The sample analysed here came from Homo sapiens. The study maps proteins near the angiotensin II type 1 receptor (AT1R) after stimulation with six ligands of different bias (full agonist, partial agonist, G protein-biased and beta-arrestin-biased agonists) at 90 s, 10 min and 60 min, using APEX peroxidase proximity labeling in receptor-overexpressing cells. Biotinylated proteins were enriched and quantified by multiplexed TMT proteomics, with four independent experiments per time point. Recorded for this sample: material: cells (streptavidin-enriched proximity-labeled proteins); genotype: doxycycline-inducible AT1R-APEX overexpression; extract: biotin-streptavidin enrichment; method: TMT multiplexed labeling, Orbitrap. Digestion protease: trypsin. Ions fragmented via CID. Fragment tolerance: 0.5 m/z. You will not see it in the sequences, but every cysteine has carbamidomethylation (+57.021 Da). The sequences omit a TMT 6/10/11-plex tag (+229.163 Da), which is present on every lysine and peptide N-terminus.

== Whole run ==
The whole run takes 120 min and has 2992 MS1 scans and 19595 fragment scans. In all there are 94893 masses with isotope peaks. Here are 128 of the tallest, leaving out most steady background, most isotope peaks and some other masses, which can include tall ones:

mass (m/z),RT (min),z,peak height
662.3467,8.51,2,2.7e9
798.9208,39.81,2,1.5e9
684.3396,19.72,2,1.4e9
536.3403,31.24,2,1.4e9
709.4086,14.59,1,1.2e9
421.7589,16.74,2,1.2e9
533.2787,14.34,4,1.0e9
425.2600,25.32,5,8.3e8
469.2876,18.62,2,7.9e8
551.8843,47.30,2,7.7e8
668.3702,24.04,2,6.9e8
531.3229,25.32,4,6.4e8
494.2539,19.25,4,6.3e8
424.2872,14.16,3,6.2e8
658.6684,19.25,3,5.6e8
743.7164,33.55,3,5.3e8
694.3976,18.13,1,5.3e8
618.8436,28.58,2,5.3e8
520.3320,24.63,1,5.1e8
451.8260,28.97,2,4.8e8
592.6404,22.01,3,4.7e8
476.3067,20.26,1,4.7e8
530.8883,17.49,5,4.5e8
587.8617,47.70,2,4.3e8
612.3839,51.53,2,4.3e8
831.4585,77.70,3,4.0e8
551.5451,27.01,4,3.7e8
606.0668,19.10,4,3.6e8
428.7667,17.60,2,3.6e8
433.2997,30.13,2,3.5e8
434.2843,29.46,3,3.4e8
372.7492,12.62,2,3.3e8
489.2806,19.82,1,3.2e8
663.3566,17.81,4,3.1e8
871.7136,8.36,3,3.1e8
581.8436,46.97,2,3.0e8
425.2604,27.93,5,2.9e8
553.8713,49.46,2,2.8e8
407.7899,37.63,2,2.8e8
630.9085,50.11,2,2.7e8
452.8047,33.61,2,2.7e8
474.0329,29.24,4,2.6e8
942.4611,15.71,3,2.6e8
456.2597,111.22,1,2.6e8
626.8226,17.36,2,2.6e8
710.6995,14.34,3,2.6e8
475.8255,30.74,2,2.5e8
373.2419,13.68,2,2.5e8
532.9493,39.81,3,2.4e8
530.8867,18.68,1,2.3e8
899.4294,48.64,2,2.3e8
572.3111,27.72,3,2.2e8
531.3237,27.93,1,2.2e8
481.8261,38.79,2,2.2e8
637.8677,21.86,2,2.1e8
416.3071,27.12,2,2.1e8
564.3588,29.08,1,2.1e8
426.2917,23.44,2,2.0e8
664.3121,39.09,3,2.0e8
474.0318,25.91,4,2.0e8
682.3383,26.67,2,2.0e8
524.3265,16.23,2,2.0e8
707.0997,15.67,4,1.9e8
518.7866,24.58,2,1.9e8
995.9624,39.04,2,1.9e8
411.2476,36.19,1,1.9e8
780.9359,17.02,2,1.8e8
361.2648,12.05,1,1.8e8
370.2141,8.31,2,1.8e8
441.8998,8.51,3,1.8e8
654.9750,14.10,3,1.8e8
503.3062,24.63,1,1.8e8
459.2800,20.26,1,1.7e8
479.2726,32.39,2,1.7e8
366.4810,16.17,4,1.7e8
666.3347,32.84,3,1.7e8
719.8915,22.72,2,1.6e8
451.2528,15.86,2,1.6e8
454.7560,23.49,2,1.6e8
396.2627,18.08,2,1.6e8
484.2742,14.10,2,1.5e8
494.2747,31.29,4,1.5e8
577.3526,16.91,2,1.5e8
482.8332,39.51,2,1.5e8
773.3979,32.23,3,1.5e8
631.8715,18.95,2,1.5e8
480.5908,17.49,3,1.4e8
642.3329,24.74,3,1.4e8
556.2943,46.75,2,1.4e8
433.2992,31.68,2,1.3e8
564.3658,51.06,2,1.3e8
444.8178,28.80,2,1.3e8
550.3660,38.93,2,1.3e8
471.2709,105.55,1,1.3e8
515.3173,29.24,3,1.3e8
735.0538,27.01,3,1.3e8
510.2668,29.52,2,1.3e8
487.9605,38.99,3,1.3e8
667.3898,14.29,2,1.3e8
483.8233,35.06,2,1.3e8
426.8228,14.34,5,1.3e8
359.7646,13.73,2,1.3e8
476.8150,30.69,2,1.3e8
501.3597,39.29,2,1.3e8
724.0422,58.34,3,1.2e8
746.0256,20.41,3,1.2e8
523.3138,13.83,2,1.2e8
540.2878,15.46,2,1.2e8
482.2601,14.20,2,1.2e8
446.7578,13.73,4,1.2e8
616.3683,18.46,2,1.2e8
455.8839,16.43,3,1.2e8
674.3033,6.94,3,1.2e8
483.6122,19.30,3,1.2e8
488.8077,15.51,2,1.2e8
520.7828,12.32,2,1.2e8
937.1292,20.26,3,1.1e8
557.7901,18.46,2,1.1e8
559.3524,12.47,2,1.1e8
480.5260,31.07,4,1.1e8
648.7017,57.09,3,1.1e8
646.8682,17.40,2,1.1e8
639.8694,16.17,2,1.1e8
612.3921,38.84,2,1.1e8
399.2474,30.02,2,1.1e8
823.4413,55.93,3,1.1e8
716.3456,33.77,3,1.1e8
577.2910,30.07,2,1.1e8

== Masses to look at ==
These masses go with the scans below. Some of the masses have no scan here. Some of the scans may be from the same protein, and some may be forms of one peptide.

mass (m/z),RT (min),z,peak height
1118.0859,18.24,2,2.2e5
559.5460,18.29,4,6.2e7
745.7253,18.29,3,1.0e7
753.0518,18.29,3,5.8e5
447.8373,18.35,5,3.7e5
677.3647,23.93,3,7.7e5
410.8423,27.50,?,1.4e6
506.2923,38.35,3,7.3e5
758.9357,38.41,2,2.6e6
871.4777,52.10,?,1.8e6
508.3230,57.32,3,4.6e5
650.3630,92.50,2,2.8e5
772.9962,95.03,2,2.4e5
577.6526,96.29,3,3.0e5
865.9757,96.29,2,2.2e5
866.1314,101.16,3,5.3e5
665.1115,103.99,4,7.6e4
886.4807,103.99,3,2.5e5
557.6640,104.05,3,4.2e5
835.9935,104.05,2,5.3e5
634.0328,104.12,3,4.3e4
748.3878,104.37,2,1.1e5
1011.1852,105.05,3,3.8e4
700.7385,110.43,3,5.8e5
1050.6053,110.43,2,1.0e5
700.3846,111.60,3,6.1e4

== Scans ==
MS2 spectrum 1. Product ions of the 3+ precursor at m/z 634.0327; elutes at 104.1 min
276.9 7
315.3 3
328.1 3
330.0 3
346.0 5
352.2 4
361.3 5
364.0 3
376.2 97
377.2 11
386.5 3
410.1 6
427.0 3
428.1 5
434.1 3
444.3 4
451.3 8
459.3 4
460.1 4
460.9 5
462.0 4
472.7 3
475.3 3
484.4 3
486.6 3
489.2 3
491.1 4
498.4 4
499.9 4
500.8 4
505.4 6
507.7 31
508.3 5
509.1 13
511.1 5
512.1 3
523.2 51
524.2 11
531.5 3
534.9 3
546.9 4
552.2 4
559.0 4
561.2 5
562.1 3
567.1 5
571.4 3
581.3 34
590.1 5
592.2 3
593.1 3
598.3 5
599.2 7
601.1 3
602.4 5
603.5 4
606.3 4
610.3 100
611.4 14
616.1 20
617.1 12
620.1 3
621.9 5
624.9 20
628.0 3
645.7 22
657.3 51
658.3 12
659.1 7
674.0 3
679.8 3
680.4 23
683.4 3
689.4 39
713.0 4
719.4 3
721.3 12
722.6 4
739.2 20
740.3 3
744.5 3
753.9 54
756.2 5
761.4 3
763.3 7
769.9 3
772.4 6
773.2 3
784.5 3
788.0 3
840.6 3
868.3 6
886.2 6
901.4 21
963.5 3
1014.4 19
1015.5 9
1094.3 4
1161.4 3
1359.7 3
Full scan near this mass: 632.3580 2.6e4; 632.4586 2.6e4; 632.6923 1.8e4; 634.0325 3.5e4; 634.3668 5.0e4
Best hit: TQSLIELFESFK [secure, 99%]
From: Clathrin heavy chain 1 (CLTC, Q00610)
Ion assignments: y3 = 610.3, y1 = 376.2, b11-H2O^2+ = 753.9, y2 = 523.2, b10^2+ = 689.4, b8^2+ = 581.3, b7^2+ = 507.7, b10-H2O^2+ = 680.4, b9^2+ = 645.7, b6 = 901.4, y4 = 739.2, b7 = 1014.4, y3 iso1 = 611.4, y10^2+ or y4-H2O = 721.3, y2 iso1 = 524.2, y1 iso1 = 377.2, b7 iso1 = 1015.5, y5 = 886.2, b5 = 772.4, b8 = 1161.4, y4 iso1 = 740.3, y3-H2O = 592.2

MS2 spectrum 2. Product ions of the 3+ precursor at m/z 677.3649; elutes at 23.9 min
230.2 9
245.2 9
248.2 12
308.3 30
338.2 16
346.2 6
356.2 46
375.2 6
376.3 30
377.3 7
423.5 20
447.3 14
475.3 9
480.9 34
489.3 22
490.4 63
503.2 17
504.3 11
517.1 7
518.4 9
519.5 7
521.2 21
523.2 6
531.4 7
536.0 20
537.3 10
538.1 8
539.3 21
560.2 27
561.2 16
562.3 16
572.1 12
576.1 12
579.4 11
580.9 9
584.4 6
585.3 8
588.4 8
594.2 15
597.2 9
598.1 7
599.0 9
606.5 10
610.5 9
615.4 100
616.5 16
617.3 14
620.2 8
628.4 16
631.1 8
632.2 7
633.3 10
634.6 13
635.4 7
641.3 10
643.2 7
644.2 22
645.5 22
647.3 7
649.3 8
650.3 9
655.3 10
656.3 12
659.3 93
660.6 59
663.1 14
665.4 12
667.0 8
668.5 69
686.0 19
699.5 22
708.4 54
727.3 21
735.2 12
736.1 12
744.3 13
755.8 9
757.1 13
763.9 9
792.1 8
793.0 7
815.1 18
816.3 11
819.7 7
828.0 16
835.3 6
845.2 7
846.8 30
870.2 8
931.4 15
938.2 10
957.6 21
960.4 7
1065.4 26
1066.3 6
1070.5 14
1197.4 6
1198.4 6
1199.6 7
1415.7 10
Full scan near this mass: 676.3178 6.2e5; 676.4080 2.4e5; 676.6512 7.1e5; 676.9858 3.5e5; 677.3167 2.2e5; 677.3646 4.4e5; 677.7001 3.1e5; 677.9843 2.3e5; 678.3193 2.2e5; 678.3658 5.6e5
Best hit: STGPSPSGGLSEEPAAK [secure, 99%]
From: Uncharacterized protein KIAA1671 (KIAA1671, Q9BY89)
Ion assignments: y4 = 615.4, b5 = 659.3, b13^2+ = 708.4, y7^2+ = 480.9, y1 = 376.3, y4^2+ = 308.3, b13-H2O^2+ = 699.5, y5-NH3 = 727.3, b9 = 957.6, b10^2+ = 536.0, b16^2+ = 828.0, y4 iso1 = 616.5, y10^2+ = 594.2, b10 = 1070.5, y2 = 447.3, y5 = 744.3, b14^2+ = 757.1, b11^2+ = 579.4, b13 = 1415.7, b5-H2O = 641.3, y8^2+ = 537.3, y3 = 518.4, b3 = 475.3, y10-H2O^2+ = 585.3, y7 = 960.4, y1 iso1 = 377.3

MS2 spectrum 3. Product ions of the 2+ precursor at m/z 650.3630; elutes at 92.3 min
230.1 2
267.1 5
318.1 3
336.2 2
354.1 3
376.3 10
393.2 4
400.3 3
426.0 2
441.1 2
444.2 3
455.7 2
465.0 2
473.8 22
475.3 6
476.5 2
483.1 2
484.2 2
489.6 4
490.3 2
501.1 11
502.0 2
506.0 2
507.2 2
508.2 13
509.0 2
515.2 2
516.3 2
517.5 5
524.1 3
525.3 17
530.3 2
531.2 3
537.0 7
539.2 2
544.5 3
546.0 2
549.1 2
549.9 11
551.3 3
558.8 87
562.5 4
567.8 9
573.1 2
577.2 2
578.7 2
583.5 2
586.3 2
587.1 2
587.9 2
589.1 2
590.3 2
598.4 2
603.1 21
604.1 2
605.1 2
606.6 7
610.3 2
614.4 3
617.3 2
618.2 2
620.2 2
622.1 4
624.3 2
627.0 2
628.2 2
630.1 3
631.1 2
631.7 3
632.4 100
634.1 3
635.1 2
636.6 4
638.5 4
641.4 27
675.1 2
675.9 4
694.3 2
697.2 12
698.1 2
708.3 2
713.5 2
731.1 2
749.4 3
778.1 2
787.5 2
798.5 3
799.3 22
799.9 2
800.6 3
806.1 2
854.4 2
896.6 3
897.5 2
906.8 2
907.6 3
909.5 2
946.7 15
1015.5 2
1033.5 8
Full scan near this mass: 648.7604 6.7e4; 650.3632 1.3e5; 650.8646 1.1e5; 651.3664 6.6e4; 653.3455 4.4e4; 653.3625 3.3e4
Best hit: YPLPVFSTF [secure, 99%]
From: C-myc promoter-binding protein (DENND4A, Q7Z401) (or a close relative)
Ion assignments: prec-H2O^2+ = 641.4, b5 = 799.3, b3 = 603.1, b6 = 946.7, y6 = 697.2, y4 = 501.1, b7 = 1033.5, y2 = 267.1, b1 = 393.2, y3 = 354.1, b7-H2O = 1015.5, y6 iso1 = 698.1, b2 = 490.3, b3 iso1 = 604.1, y4 iso1 = 502.0

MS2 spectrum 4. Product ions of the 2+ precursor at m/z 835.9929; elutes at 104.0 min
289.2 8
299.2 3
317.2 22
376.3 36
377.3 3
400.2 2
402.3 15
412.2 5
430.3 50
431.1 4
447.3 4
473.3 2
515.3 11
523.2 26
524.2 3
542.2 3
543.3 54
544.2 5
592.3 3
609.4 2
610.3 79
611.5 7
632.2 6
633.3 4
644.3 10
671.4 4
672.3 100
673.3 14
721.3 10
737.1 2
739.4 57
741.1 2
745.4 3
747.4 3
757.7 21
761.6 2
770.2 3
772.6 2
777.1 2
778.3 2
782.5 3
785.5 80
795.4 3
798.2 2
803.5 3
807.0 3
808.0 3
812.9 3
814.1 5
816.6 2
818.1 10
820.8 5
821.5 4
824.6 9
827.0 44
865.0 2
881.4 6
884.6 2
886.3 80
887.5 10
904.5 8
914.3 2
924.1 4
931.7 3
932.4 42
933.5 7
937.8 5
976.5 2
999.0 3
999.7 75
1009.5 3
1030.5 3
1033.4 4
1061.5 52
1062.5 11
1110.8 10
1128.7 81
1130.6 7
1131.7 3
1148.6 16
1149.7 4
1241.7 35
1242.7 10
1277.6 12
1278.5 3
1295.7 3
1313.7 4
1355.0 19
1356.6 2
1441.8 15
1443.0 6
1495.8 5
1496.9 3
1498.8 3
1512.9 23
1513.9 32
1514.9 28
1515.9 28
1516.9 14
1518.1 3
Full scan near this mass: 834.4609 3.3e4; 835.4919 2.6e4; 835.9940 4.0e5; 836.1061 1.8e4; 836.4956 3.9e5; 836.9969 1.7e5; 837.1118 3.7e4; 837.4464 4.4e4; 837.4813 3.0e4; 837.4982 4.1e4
Relative to scan 1, this peptide measures about 229.11 Da lighter. The peaks in common include that scan's y1, y2, y3, y4 and y5. Shifted by that mass: scan 1's b5 to 543.3 (b3 here), b6 to 672.3 (b4 here), b7 to 785.5 (b5 here), b8 to 932.4 (b6 here).
Best hit: SLIELFESFK [secure, 99%]
From: Clathrin heavy chain 1 (CLTC, Q00610)
Ion assignments: b4 = 672.3, y7 = 1128.7, y5 = 886.3, b5 = 785.5, y3 = 610.3, y6 = 999.7, y4 = 739.4, b3 = 543.3, b7 = 1061.5, b2 = 430.3, prec-H2O^2+ = 827.0, b6 = 932.4, y1 = 376.3, y8 = 1241.7, y2 = 523.2, b1 = 317.2, y9 = 1355.0, b8 = 1148.6, a2 = 402.3, b4 iso1 = 673.3, b9-H2O = 1277.6, b7 iso1 = 1062.5, a3 = 515.3, y4-H2O = 721.3, y8 iso1 = 1242.7, a4 = 644.3, y5 iso1 = 887.5, a1 = 289.2, b6 iso1 = 933.5, y3 iso1 = 611.5, b8-H2O = 1130.6, b2-H2O = 412.2, b3 iso1 = 544.2, b8 iso1 = 1149.7, b2 iso1 = 431.1, y1 iso1 = 377.3, y3-H2O = 592.3, b9-H2O iso1 = 1278.5, b9 = 1295.7, y2 iso1 = 524.2, b8-H2O iso1 = 1131.7

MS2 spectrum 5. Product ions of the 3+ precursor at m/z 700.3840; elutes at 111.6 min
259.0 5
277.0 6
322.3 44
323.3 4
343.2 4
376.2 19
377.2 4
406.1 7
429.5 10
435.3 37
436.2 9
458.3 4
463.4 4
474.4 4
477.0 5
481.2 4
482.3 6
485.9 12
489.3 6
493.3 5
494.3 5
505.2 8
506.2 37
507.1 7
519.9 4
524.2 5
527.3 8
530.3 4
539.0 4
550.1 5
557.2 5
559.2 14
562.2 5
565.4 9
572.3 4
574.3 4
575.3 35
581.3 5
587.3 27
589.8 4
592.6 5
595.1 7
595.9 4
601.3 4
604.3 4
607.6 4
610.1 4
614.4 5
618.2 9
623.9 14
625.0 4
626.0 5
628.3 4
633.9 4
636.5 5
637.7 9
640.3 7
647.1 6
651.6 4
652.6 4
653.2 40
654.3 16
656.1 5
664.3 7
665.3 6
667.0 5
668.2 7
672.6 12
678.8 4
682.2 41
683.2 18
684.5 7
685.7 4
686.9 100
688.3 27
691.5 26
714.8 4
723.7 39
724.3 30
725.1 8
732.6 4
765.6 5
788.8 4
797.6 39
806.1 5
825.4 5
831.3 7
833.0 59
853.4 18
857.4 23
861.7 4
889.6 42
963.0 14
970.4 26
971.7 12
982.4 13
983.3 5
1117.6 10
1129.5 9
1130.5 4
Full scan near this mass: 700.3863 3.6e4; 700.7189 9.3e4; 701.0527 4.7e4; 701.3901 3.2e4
Best hit: IAISNELFEEAFAIFR [secure, 99%]
From: Clathrin heavy chain 1 (CLTC, Q00610)
Ion assignments: b13^2+ = 833.0, y2 = 322.3, b14^2+ = 889.6, y5 = 653.2, b12^2+ = 797.6, b11^2+ = 723.7, y3 = 435.3, y4 = 506.2, y6 = 724.3, b10^2+ = 688.3, b7 = 970.4, b6 = 857.4, y7 = 853.4, y5 iso1 = 654.3, b8^2+ = 559.2, b9^2+ = 623.9, b15^2+ = 963.0, y8 = 982.4, b7^2+ = 485.9, b8 = 1117.6, y9 = 1129.5, y9^2+ = 565.4, y3 iso1 = 436.2, b3 = 527.3, y4 iso1 = 507.1, b4 = 614.4, y8 iso1 = 983.3, y9 iso1 = 1130.5, b1 = 343.2

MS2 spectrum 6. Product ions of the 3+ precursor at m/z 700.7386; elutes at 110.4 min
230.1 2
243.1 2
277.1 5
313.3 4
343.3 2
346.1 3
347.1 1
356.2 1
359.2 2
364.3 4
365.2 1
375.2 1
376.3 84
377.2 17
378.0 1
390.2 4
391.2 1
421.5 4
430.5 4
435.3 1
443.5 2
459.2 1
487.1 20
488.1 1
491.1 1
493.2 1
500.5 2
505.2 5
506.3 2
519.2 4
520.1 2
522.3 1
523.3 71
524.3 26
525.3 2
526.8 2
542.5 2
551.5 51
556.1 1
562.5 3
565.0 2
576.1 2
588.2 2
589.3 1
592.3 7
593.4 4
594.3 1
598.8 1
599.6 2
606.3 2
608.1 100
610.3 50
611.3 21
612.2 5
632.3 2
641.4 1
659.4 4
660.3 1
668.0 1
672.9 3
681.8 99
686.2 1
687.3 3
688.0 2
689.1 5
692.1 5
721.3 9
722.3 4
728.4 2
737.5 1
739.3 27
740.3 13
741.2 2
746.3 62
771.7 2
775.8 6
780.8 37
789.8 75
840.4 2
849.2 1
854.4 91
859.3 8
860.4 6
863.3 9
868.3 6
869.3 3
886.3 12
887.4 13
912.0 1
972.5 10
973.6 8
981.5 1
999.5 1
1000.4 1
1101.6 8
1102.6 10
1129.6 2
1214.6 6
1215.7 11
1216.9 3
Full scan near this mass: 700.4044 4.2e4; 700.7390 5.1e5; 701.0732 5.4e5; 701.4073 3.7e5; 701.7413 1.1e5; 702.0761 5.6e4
Relative to scan 1, the neutral mass is about 200.12 Da heavier. Shared peaks include that scan's y1, y2, y3, y4 and y5. Moved by the same mass, divided by the ion's charge: that scan's b5 to 972.5 (b7 here), b6 to 1101.6 (b8 here), b7 to 1214.6 (b9 here), b7^2+ to 608.1 (b9^2+ here), b10^2+ to 789.8 (b12^2+ here).
Best hit: LSTQSLIELFESFK [secure, 99%]
From: Clathrin heavy chain 1 (CLTC, Q00610)
Ion assignments: b9^2+ = 608.1, b10^2+ = 681.8, y1 = 376.3, b12^2+ = 789.8, y2 = 523.3, b5 or b11^2+ = 746.3, b8^2+ = 551.5, y3 = 610.3, y4 = 739.3, y2 iso1 = 524.3, y3 iso1 = 611.3, b7^2+ = 487.1, y1 iso1 = 377.2, y4 iso1 = 740.3, y5 = 886.3, b7 = 972.5, y10^2+ or y4-H2O = 721.3, b13^2+ = 863.3, b8 = 1101.6, b6 = 859.3, y3-H2O = 592.3, b9 = 1214.6, y5-H2O = 868.3, b6 iso1 = 860.4, y2-H2O = 505.2, b4 = 659.4, y2-H2O iso1 = 506.3, b4 iso1 = 660.3

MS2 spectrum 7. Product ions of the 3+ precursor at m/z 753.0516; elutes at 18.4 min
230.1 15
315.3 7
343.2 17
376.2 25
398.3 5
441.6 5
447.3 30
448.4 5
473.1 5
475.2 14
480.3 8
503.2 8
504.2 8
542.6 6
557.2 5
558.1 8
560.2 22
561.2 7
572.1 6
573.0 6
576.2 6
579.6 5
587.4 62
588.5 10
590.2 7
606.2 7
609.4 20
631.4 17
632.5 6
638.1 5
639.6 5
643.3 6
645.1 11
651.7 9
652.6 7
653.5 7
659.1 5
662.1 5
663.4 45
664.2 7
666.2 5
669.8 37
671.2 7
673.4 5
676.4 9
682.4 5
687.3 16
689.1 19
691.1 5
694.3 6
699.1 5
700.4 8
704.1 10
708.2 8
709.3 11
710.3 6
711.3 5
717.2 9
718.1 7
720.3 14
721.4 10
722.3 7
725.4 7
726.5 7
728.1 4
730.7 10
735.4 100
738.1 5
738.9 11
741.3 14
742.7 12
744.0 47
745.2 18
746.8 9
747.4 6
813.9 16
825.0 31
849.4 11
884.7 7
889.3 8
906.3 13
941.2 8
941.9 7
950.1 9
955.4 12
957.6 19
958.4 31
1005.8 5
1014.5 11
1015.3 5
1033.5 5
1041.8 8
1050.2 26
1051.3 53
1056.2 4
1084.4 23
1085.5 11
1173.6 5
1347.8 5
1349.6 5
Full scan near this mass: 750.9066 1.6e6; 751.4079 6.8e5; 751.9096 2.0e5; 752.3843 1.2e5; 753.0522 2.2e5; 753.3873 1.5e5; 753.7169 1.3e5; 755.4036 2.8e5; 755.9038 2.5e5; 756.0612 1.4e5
Best hit: no reliable match

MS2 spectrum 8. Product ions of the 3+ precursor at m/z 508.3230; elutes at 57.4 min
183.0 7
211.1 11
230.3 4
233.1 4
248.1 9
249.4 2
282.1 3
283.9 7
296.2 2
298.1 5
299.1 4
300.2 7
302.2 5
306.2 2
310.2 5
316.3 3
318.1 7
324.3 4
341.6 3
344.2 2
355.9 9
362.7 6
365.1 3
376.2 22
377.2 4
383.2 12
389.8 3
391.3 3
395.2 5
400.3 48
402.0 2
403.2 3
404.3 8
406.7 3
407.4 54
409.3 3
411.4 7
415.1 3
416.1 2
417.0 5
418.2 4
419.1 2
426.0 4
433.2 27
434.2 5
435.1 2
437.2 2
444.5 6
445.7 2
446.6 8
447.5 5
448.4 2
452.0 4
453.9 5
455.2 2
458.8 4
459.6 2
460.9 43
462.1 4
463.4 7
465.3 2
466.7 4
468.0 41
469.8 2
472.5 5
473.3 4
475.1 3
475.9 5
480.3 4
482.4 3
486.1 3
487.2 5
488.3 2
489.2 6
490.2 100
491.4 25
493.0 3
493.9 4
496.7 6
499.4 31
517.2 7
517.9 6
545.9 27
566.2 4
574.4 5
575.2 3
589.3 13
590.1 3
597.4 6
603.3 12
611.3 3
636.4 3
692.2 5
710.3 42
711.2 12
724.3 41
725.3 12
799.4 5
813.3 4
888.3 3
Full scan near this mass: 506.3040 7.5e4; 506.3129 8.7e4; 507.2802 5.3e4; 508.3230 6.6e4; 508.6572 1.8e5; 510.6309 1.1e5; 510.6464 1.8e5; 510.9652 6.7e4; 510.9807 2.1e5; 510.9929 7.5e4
Best hit: MHVLPLIGGK [secure, 98%]
From: PH domain leucine-rich repeat-containing protein phosphatase 1 (PHLPP1, O60346)
Ion assignments: y3 = 490.2, y6^2+ = 407.4, b6^2+ = 460.9, b4 = 710.3, b8^2+ = 545.9, y2 = 433.2, y3 iso1 = 491.4, y1 = 376.2, y4 = 603.3, b4 iso1 = 711.2, b4^2+ = 355.9, y2 iso1 = 434.2, y1 iso1 = 377.2

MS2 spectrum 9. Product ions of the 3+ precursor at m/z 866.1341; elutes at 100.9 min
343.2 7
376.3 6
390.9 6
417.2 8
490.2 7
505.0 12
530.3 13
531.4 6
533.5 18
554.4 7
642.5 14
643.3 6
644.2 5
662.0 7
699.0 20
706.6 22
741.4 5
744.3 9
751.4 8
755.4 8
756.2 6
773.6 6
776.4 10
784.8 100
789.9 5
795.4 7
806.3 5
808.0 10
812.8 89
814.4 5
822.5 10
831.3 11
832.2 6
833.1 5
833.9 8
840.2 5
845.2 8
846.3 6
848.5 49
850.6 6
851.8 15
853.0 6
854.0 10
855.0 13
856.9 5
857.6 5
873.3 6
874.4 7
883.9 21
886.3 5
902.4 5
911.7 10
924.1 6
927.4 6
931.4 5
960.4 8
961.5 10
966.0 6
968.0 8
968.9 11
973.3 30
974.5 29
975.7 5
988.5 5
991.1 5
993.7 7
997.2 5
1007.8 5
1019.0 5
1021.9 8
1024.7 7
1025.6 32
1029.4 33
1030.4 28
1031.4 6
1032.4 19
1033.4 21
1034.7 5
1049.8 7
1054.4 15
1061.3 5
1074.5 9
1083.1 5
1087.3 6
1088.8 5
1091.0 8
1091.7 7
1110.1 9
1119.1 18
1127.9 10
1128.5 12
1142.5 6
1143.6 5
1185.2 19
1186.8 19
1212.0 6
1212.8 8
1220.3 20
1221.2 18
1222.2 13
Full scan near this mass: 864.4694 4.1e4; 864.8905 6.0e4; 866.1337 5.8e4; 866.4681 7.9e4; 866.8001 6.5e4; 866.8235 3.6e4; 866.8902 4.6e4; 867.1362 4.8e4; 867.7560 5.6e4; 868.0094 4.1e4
Best hit: LFTCYDLLRPDVVLETAWR [secure, 99%]
From: Clathrin heavy chain 1 (CLTC, Q00610)
Ion assignments: y13^2+ = 784.8, b11^2+ = 812.8, b6 = 1029.4, y8 = 973.3, b9^2+ = 706.6, b15^2+ = 1032.4, y17^2+ = 1054.4, b13^2+ = 911.7, y18^2+ = 1127.9, b10^2+ = 755.4, b4 = 751.4, b14^2+ = 968.0, y7 = 874.4, b2 = 490.2, b7 = 1142.5, b16^2+ = 1083.1, b7 iso1 = 1143.6

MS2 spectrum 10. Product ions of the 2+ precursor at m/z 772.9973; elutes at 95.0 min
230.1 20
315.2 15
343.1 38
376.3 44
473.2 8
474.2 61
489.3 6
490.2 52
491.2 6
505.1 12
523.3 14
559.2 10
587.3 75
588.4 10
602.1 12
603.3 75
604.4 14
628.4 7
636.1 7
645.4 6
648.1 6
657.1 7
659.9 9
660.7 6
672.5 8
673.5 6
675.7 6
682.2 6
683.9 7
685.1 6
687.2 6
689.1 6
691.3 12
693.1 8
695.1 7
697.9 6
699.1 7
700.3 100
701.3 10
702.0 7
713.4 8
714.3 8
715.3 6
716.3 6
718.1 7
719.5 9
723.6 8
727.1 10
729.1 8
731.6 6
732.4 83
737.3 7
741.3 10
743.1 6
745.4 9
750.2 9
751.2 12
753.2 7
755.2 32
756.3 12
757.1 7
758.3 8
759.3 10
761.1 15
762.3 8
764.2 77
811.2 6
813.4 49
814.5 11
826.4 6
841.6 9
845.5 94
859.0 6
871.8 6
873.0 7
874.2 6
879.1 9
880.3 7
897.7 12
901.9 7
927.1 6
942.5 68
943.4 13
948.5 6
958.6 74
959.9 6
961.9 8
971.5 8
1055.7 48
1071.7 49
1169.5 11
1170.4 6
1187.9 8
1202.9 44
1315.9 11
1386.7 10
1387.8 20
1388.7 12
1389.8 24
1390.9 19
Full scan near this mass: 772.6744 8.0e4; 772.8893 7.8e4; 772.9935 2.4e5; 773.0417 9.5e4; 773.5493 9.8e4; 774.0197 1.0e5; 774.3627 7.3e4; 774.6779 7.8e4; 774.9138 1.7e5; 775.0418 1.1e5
Best hit: LMLLLEINK [secure, 99%]
From: Alpha-catulin (CTNNAL1, Q9UBT7)
Ion assignments: b4 = 700.3, y5 = 845.5, y4 = 732.4, prec-H2O^2+ = 764.2, b3 = 587.3, y3 = 603.3, y6 = 958.6, b6 = 942.5, b2 = 474.2, y2 = 490.2, b5 = 813.4, y7 = 1071.7, b7 = 1055.7, y1 = 376.3, y8 = 1202.9, b1 = 343.1, a1 = 315.2, y3 iso1 = 604.4, b6 iso1 = 943.4, y8^2+ = 602.1, b8 = 1169.5, b5 iso1 = 814.5, a3 = 559.2, b4 iso1 = 701.3, b3 iso1 = 588.4, y2-NH3 = 473.2, y2 iso1 = 491.2, b8 iso1 = 1170.4

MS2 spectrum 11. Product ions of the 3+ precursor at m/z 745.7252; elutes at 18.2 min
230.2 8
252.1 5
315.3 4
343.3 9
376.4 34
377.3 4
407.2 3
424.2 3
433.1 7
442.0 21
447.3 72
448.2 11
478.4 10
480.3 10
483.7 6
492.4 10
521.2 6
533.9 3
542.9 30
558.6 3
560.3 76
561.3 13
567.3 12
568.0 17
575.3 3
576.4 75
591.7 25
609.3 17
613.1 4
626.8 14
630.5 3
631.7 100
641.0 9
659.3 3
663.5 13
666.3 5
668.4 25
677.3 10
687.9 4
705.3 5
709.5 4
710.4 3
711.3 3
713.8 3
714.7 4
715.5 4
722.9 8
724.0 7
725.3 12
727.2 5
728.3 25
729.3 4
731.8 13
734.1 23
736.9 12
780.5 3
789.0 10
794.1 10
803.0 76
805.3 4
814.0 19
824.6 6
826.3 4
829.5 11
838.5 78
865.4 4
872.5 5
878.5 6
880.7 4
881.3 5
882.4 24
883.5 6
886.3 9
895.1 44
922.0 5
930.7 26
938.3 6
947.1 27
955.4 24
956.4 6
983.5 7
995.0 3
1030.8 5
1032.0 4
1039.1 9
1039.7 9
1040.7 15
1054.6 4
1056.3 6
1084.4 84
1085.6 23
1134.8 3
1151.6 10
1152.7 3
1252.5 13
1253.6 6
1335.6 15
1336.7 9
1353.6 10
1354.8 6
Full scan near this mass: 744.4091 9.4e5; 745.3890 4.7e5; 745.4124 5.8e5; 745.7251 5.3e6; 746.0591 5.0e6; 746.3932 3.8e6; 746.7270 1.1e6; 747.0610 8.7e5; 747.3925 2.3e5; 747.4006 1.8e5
Best hit: IHEGCEEPATHNALAK [secure, 99%]
From: Clathrin heavy chain 1 (CLTC, Q00610)
Ion assignments: y15^3+ = 631.7, b7 = 1084.4, b13^2+ = 838.5, y3 = 560.3, b12^2+ = 803.0, y9^2+ = 576.4, y2 = 447.3, b14^2+ = 895.1, y1 = 376.4, b7^2+ or y13^3+ = 542.9, y15^2+ = 947.1, b15^2+ = 930.7, b10-H2O^2+ = 668.4, b8^2+ = 591.7, b6 = 955.4, y6 = 882.4, y6^2+ = 442.0, y13^2+ = 814.0, b3 = 609.3, b10-H2O = 1335.6, b9^2+ = 626.8, b9 = 1252.5, y3 iso1 = 561.3, b11-H2O^2+ = 736.9, y9-H2O^2+ = 567.3, b13-H2O^2+ = 829.5, y2 iso1 = 448.2, y7^2+ = 492.4, y9 = 1151.6, b10 = 1353.6, b2 = 480.3, b6^2+ = 478.4, b10^2+ = 677.3, y10^2+ = 641.0, b10-H2O iso1 = 1336.7, b1 = 343.3, y7 = 983.5, b9 iso1 = 1253.6, y6 iso1 = 883.5, b6 iso1 = 956.4, y14^2+ = 878.5, b10 iso1 = 1354.8, y11^2+ = 705.3, b4 = 666.3, a1 = 315.3, y8 = 1054.6, y1 iso1 = 377.3, y9 iso1 = 1152.7

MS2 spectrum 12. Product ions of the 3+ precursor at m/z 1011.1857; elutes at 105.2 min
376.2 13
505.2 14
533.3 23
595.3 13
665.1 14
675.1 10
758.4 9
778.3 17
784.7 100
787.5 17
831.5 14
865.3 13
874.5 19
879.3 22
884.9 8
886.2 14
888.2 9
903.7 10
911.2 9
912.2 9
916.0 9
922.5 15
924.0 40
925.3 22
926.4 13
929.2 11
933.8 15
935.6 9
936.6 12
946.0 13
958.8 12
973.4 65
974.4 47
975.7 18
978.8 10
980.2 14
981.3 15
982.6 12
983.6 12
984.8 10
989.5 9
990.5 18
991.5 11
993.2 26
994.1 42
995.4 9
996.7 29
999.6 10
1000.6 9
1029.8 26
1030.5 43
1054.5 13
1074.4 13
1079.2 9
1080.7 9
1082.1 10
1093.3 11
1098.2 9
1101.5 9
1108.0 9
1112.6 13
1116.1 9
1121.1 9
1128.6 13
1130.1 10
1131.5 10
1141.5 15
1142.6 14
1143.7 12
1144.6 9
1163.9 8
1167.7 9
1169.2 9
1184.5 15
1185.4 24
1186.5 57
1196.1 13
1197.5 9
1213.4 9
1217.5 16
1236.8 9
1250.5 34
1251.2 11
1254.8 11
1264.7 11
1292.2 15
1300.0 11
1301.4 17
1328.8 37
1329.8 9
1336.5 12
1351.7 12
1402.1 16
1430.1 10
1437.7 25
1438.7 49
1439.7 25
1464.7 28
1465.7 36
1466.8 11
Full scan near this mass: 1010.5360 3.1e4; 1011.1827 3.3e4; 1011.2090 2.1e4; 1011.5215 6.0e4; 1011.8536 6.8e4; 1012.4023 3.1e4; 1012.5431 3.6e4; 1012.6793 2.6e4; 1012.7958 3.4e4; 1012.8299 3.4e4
Relative to scan 9, this peptide measures about 435.15 Da heavier. Shared peaks include scan 9's y7, y8 and y13^2+. Shifted by that mass, divided by the ion's charge: scan 9's b4 to 1186.5 (b8 here), b6 to 1464.7 (b10 here), b15^2+ to 1250.5 (b19^2+ here).
Best hit: FGACLFTCYDLLRPDVVLETAWR [secure, 99%]
From: Clathrin heavy chain 1 (CLTC, Q00610)
Ion assignments: y13^2+ = 784.7, y8 = 973.4, b8 = 1186.5, y8 iso1 = 974.4, b19^2+ = 1250.5, b10 = 1464.7, y10 or b18^2+ = 1185.4, y4 = 533.3, y7 = 874.5, b5 = 778.3, b3 = 505.2, b4 = 665.1, b21^2+ = 1336.5

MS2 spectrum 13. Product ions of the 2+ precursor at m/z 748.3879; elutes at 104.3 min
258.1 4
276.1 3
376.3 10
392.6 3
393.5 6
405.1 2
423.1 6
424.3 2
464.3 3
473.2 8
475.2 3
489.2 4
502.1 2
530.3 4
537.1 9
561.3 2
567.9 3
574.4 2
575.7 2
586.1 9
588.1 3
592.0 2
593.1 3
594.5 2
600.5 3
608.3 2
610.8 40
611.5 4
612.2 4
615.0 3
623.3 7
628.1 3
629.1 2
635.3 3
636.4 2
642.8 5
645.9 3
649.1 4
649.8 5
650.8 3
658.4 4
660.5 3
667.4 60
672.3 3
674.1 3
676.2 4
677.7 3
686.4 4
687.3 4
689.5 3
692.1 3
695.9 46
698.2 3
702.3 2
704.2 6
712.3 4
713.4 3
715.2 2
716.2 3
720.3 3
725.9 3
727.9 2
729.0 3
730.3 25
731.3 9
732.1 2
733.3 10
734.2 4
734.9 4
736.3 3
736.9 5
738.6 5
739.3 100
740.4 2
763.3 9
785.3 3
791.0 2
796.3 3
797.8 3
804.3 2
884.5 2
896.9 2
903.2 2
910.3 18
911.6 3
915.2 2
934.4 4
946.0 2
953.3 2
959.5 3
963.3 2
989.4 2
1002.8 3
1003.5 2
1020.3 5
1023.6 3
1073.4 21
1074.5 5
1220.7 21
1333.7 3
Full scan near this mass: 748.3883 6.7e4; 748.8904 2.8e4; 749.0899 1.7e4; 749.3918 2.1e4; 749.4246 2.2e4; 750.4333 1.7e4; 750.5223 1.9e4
Best hit: SFEGLFYFLGS [secure, 99%]
From: Clathrin heavy chain 1 (CLTC, Q00610)
Ion assignments: prec-H2O^2+ = 739.3, b7 = 1073.4, b8 = 1220.7, b6 = 910.3, y6 = 733.3, y5 = 586.1, b5 = 763.3, y4 = 423.1, b7 iso1 = 1074.5, y6 iso1 = 734.2, b2 = 464.3, b9 = 1333.7, y3 = 276.1, b3 = 593.1, y4-H2O = 405.1, y4 iso1 = 424.3, y6-H2O = 715.2

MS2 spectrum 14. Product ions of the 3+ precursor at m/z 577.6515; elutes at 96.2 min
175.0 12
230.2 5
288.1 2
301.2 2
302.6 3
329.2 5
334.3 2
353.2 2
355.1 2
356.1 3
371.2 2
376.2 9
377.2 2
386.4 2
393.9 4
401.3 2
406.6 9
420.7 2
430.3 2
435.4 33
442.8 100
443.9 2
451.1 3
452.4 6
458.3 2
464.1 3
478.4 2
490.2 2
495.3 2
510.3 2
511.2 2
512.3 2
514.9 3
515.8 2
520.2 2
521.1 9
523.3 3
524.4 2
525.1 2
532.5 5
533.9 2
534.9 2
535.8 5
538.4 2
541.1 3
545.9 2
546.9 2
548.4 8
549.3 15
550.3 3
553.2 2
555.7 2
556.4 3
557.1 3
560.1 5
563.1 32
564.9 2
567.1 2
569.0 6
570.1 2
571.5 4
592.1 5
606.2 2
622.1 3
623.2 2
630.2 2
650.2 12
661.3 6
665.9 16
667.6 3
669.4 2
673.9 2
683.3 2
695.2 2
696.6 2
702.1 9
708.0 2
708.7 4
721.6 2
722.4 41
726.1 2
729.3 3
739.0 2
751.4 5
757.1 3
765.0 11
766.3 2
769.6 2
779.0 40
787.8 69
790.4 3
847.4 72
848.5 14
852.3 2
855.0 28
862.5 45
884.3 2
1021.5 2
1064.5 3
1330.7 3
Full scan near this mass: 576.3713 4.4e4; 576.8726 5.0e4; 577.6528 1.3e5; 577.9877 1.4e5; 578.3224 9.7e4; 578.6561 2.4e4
Best hit: VGYTPDWIFLLR and a sodium ion in place of a proton (+21.982 Da), position not fixed by the fragments [probable, 90%]
From: Clathrin heavy chain 1 (CLTC, Q00610) (or a close relative)
Ion assignments: b6^2+ = 442.8, y6 = 847.4, b10^2+ = 722.4, b11^2+ = 779.0, b9^2+ = 665.9, b3 = 549.3, y6 iso1 = 848.5, b4 = 650.2, y1 = 175.0, a3 = 521.1, y11^2+ = 702.1, y4 = 548.4, y5 = 661.3, b7^2+ = 535.8, b1 = 329.2, y8^2+ = 541.1, y8-NH3 = 1064.5, b3 iso1 = 550.3, b9 = 1330.7, b5-H2O = 729.3, a1 = 301.2, b6 = 884.3

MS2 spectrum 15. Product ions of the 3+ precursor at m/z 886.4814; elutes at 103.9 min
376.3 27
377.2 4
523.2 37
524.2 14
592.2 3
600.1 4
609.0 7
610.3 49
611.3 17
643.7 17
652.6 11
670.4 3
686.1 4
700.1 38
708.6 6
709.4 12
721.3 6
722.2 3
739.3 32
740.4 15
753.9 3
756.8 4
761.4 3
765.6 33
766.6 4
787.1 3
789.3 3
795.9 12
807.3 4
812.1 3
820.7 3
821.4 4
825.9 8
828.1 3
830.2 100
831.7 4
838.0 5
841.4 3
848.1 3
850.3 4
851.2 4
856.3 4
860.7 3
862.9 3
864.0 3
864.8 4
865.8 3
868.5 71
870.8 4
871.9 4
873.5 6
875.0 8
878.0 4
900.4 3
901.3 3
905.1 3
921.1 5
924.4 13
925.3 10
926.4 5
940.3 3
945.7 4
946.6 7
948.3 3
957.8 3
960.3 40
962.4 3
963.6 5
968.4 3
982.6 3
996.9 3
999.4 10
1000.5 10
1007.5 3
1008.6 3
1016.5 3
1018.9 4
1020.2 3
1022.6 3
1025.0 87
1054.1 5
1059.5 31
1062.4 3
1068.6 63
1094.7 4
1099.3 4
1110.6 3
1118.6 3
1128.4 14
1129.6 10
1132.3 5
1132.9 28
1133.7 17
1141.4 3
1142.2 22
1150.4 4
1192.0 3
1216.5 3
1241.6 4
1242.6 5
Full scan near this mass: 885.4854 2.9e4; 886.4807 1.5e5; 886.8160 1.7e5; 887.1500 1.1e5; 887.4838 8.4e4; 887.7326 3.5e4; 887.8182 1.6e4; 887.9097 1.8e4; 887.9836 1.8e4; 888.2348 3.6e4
Compared with scan 6, this peptide measures about 557.23 Da heavier. Shared peaks include scan 6's y1, y2, y3 and y4. Shifted by that mass, divided by the ion's charge: that scan's b4 to 1216.5 (b8 here), b7^2+ to 765.6 (b11^2+ here), b8^2+ to 830.2 (b12^2+ here), b10^2+ to 960.3 (b14^2+ here).
Best hit: YHEQLSTQSLIELFESFK [secure, 99%]
From: Clathrin heavy chain 1 (CLTC, Q00610)
Ion assignments: b12^2+ = 830.2, b15^2+ = 1025.0, y3 = 610.3, b14^2+ = 960.3, y2 = 523.2, b11^2+ = 765.6, y4 = 739.3, y1 = 376.3, b9-H2O^2+ or b9-NH3^2+ = 643.7, y3 iso1 = 611.3, y4 iso1 = 740.4, y2 iso1 = 524.2, y7 = 1128.4, b9^2+ = 652.6, y7 iso1 = 1129.6, y6 = 999.4, y1 iso1 = 377.2, y8 = 1241.6, b5 = 900.4, b8 = 1216.5

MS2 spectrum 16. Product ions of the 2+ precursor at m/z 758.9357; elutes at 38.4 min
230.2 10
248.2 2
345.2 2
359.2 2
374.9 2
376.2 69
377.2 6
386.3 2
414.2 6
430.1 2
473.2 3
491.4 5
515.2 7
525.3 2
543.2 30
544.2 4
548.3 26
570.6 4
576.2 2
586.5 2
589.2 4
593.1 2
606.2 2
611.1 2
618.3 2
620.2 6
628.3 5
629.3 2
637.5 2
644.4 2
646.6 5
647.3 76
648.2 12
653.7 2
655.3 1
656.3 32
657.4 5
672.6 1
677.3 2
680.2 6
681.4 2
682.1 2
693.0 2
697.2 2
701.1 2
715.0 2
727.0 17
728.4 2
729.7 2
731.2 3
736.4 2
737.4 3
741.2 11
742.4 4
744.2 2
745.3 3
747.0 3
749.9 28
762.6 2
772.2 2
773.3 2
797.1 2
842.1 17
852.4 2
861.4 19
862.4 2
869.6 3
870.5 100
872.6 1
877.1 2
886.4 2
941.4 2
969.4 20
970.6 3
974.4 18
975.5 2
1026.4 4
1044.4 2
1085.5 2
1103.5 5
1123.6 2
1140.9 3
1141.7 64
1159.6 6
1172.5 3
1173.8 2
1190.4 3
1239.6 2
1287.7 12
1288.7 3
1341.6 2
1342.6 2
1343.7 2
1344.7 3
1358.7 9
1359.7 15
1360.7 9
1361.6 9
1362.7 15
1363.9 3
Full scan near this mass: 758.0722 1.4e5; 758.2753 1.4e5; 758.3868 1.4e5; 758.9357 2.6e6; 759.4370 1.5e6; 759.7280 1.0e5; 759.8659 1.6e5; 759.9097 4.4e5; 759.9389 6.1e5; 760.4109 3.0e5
Best hit: PSEIVDVGDK [secure, 99%]
From: Zinc finger CCHC domain-containing protein 17 (ZCCHC17, Q9NP64)
Ion assignments: b6 = 870.5, y4 = 647.3, y1 = 376.2, b9 = 1141.7, b4 = 656.3, b3 = 543.2, prec-H2O^2+ = 749.9, y3 = 548.3, b7 = 969.4, y6 = 861.4, y7 = 974.4, y4 iso1 = 648.2, a3 = 515.2, b2 = 414.2, y1 iso1 = 377.2, a4 = 628.3, b4 iso1 = 657.4, y8 = 1103.5, b8 = 1026.4, b3 iso1 = 544.2, y5-NH3 = 745.3, b7 iso1 = 970.6, b5-H2O = 737.4, y9-H2O = 1172.5, y2-H2O = 473.2, y7 iso1 = 975.5, y8-H2O = 1085.5, b9-H2O = 1123.6, y5-H2O = 744.2, a2 = 386.3, y6 iso1 = 862.4

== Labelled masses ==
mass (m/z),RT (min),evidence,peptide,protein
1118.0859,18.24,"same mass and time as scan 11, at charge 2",IHEGCEEPATHNALAK,CLTC
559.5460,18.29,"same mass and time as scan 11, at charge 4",IHEGCEEPATHNALAK,CLTC
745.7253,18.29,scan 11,IHEGCEEPATHNALAK,CLTC
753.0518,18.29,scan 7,unknown,-
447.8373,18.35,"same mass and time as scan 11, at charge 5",IHEGCEEPATHNALAK,CLTC
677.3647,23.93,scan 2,STGPSPSGGLSEEPAAK,KIAA1671
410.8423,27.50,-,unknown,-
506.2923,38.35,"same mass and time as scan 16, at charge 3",PSEIVDVGDK,ZCCHC17
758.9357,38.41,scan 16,PSEIVDVGDK,ZCCHC17
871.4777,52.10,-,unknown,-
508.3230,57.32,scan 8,MHVLPLIGGK,PHLPP1
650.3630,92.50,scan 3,YPLPVFSTF,DENND4A (or a close relative)
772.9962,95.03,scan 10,LMLLLEINK,CTNNAL1
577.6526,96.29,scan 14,VGYTPDWIFLLR with a sodium ion in place of a proton (+21.982 Da); the site is not settled,CLTC (or a close relative)
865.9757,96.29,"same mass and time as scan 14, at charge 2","VGYTPDWIFLLR, carrying a sodium ion in place of a proton (+21.982 Da) at an undetermined site",CLTC (or a close relative)
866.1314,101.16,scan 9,LFTCYDLLRPDVVLETAWR,CLTC
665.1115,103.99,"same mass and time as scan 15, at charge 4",YHEQLSTQSLIELFESFK,CLTC
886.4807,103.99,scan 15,YHEQLSTQSLIELFESFK,CLTC
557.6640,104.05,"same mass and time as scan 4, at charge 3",SLIELFESFK,CLTC
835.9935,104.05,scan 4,SLIELFESFK,CLTC
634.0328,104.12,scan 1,TQSLIELFESFK,CLTC
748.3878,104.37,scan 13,SFEGLFYFLGS,CLTC
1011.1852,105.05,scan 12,FGACLFTCYDLLRPDVVLETAWR,CLTC
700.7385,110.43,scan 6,LSTQSLIELFESFK,CLTC
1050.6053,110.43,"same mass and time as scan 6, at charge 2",LSTQSLIELFESFK,CLTC
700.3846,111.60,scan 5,IAISNELFEEAFAIFR,CLTC

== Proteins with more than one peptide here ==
- Scans 1, 4, 5, 6, 9, 11, 12, 13, 14 and 15: 10 peptides of Clathrin heavy chain 1 (CLTC, Q00610). These scans cover residues 508-519, 689-717, 866-881, 1058-1073 and 1566-1588 of its 1675 residues. 1 of the peptides could also come from a close relative.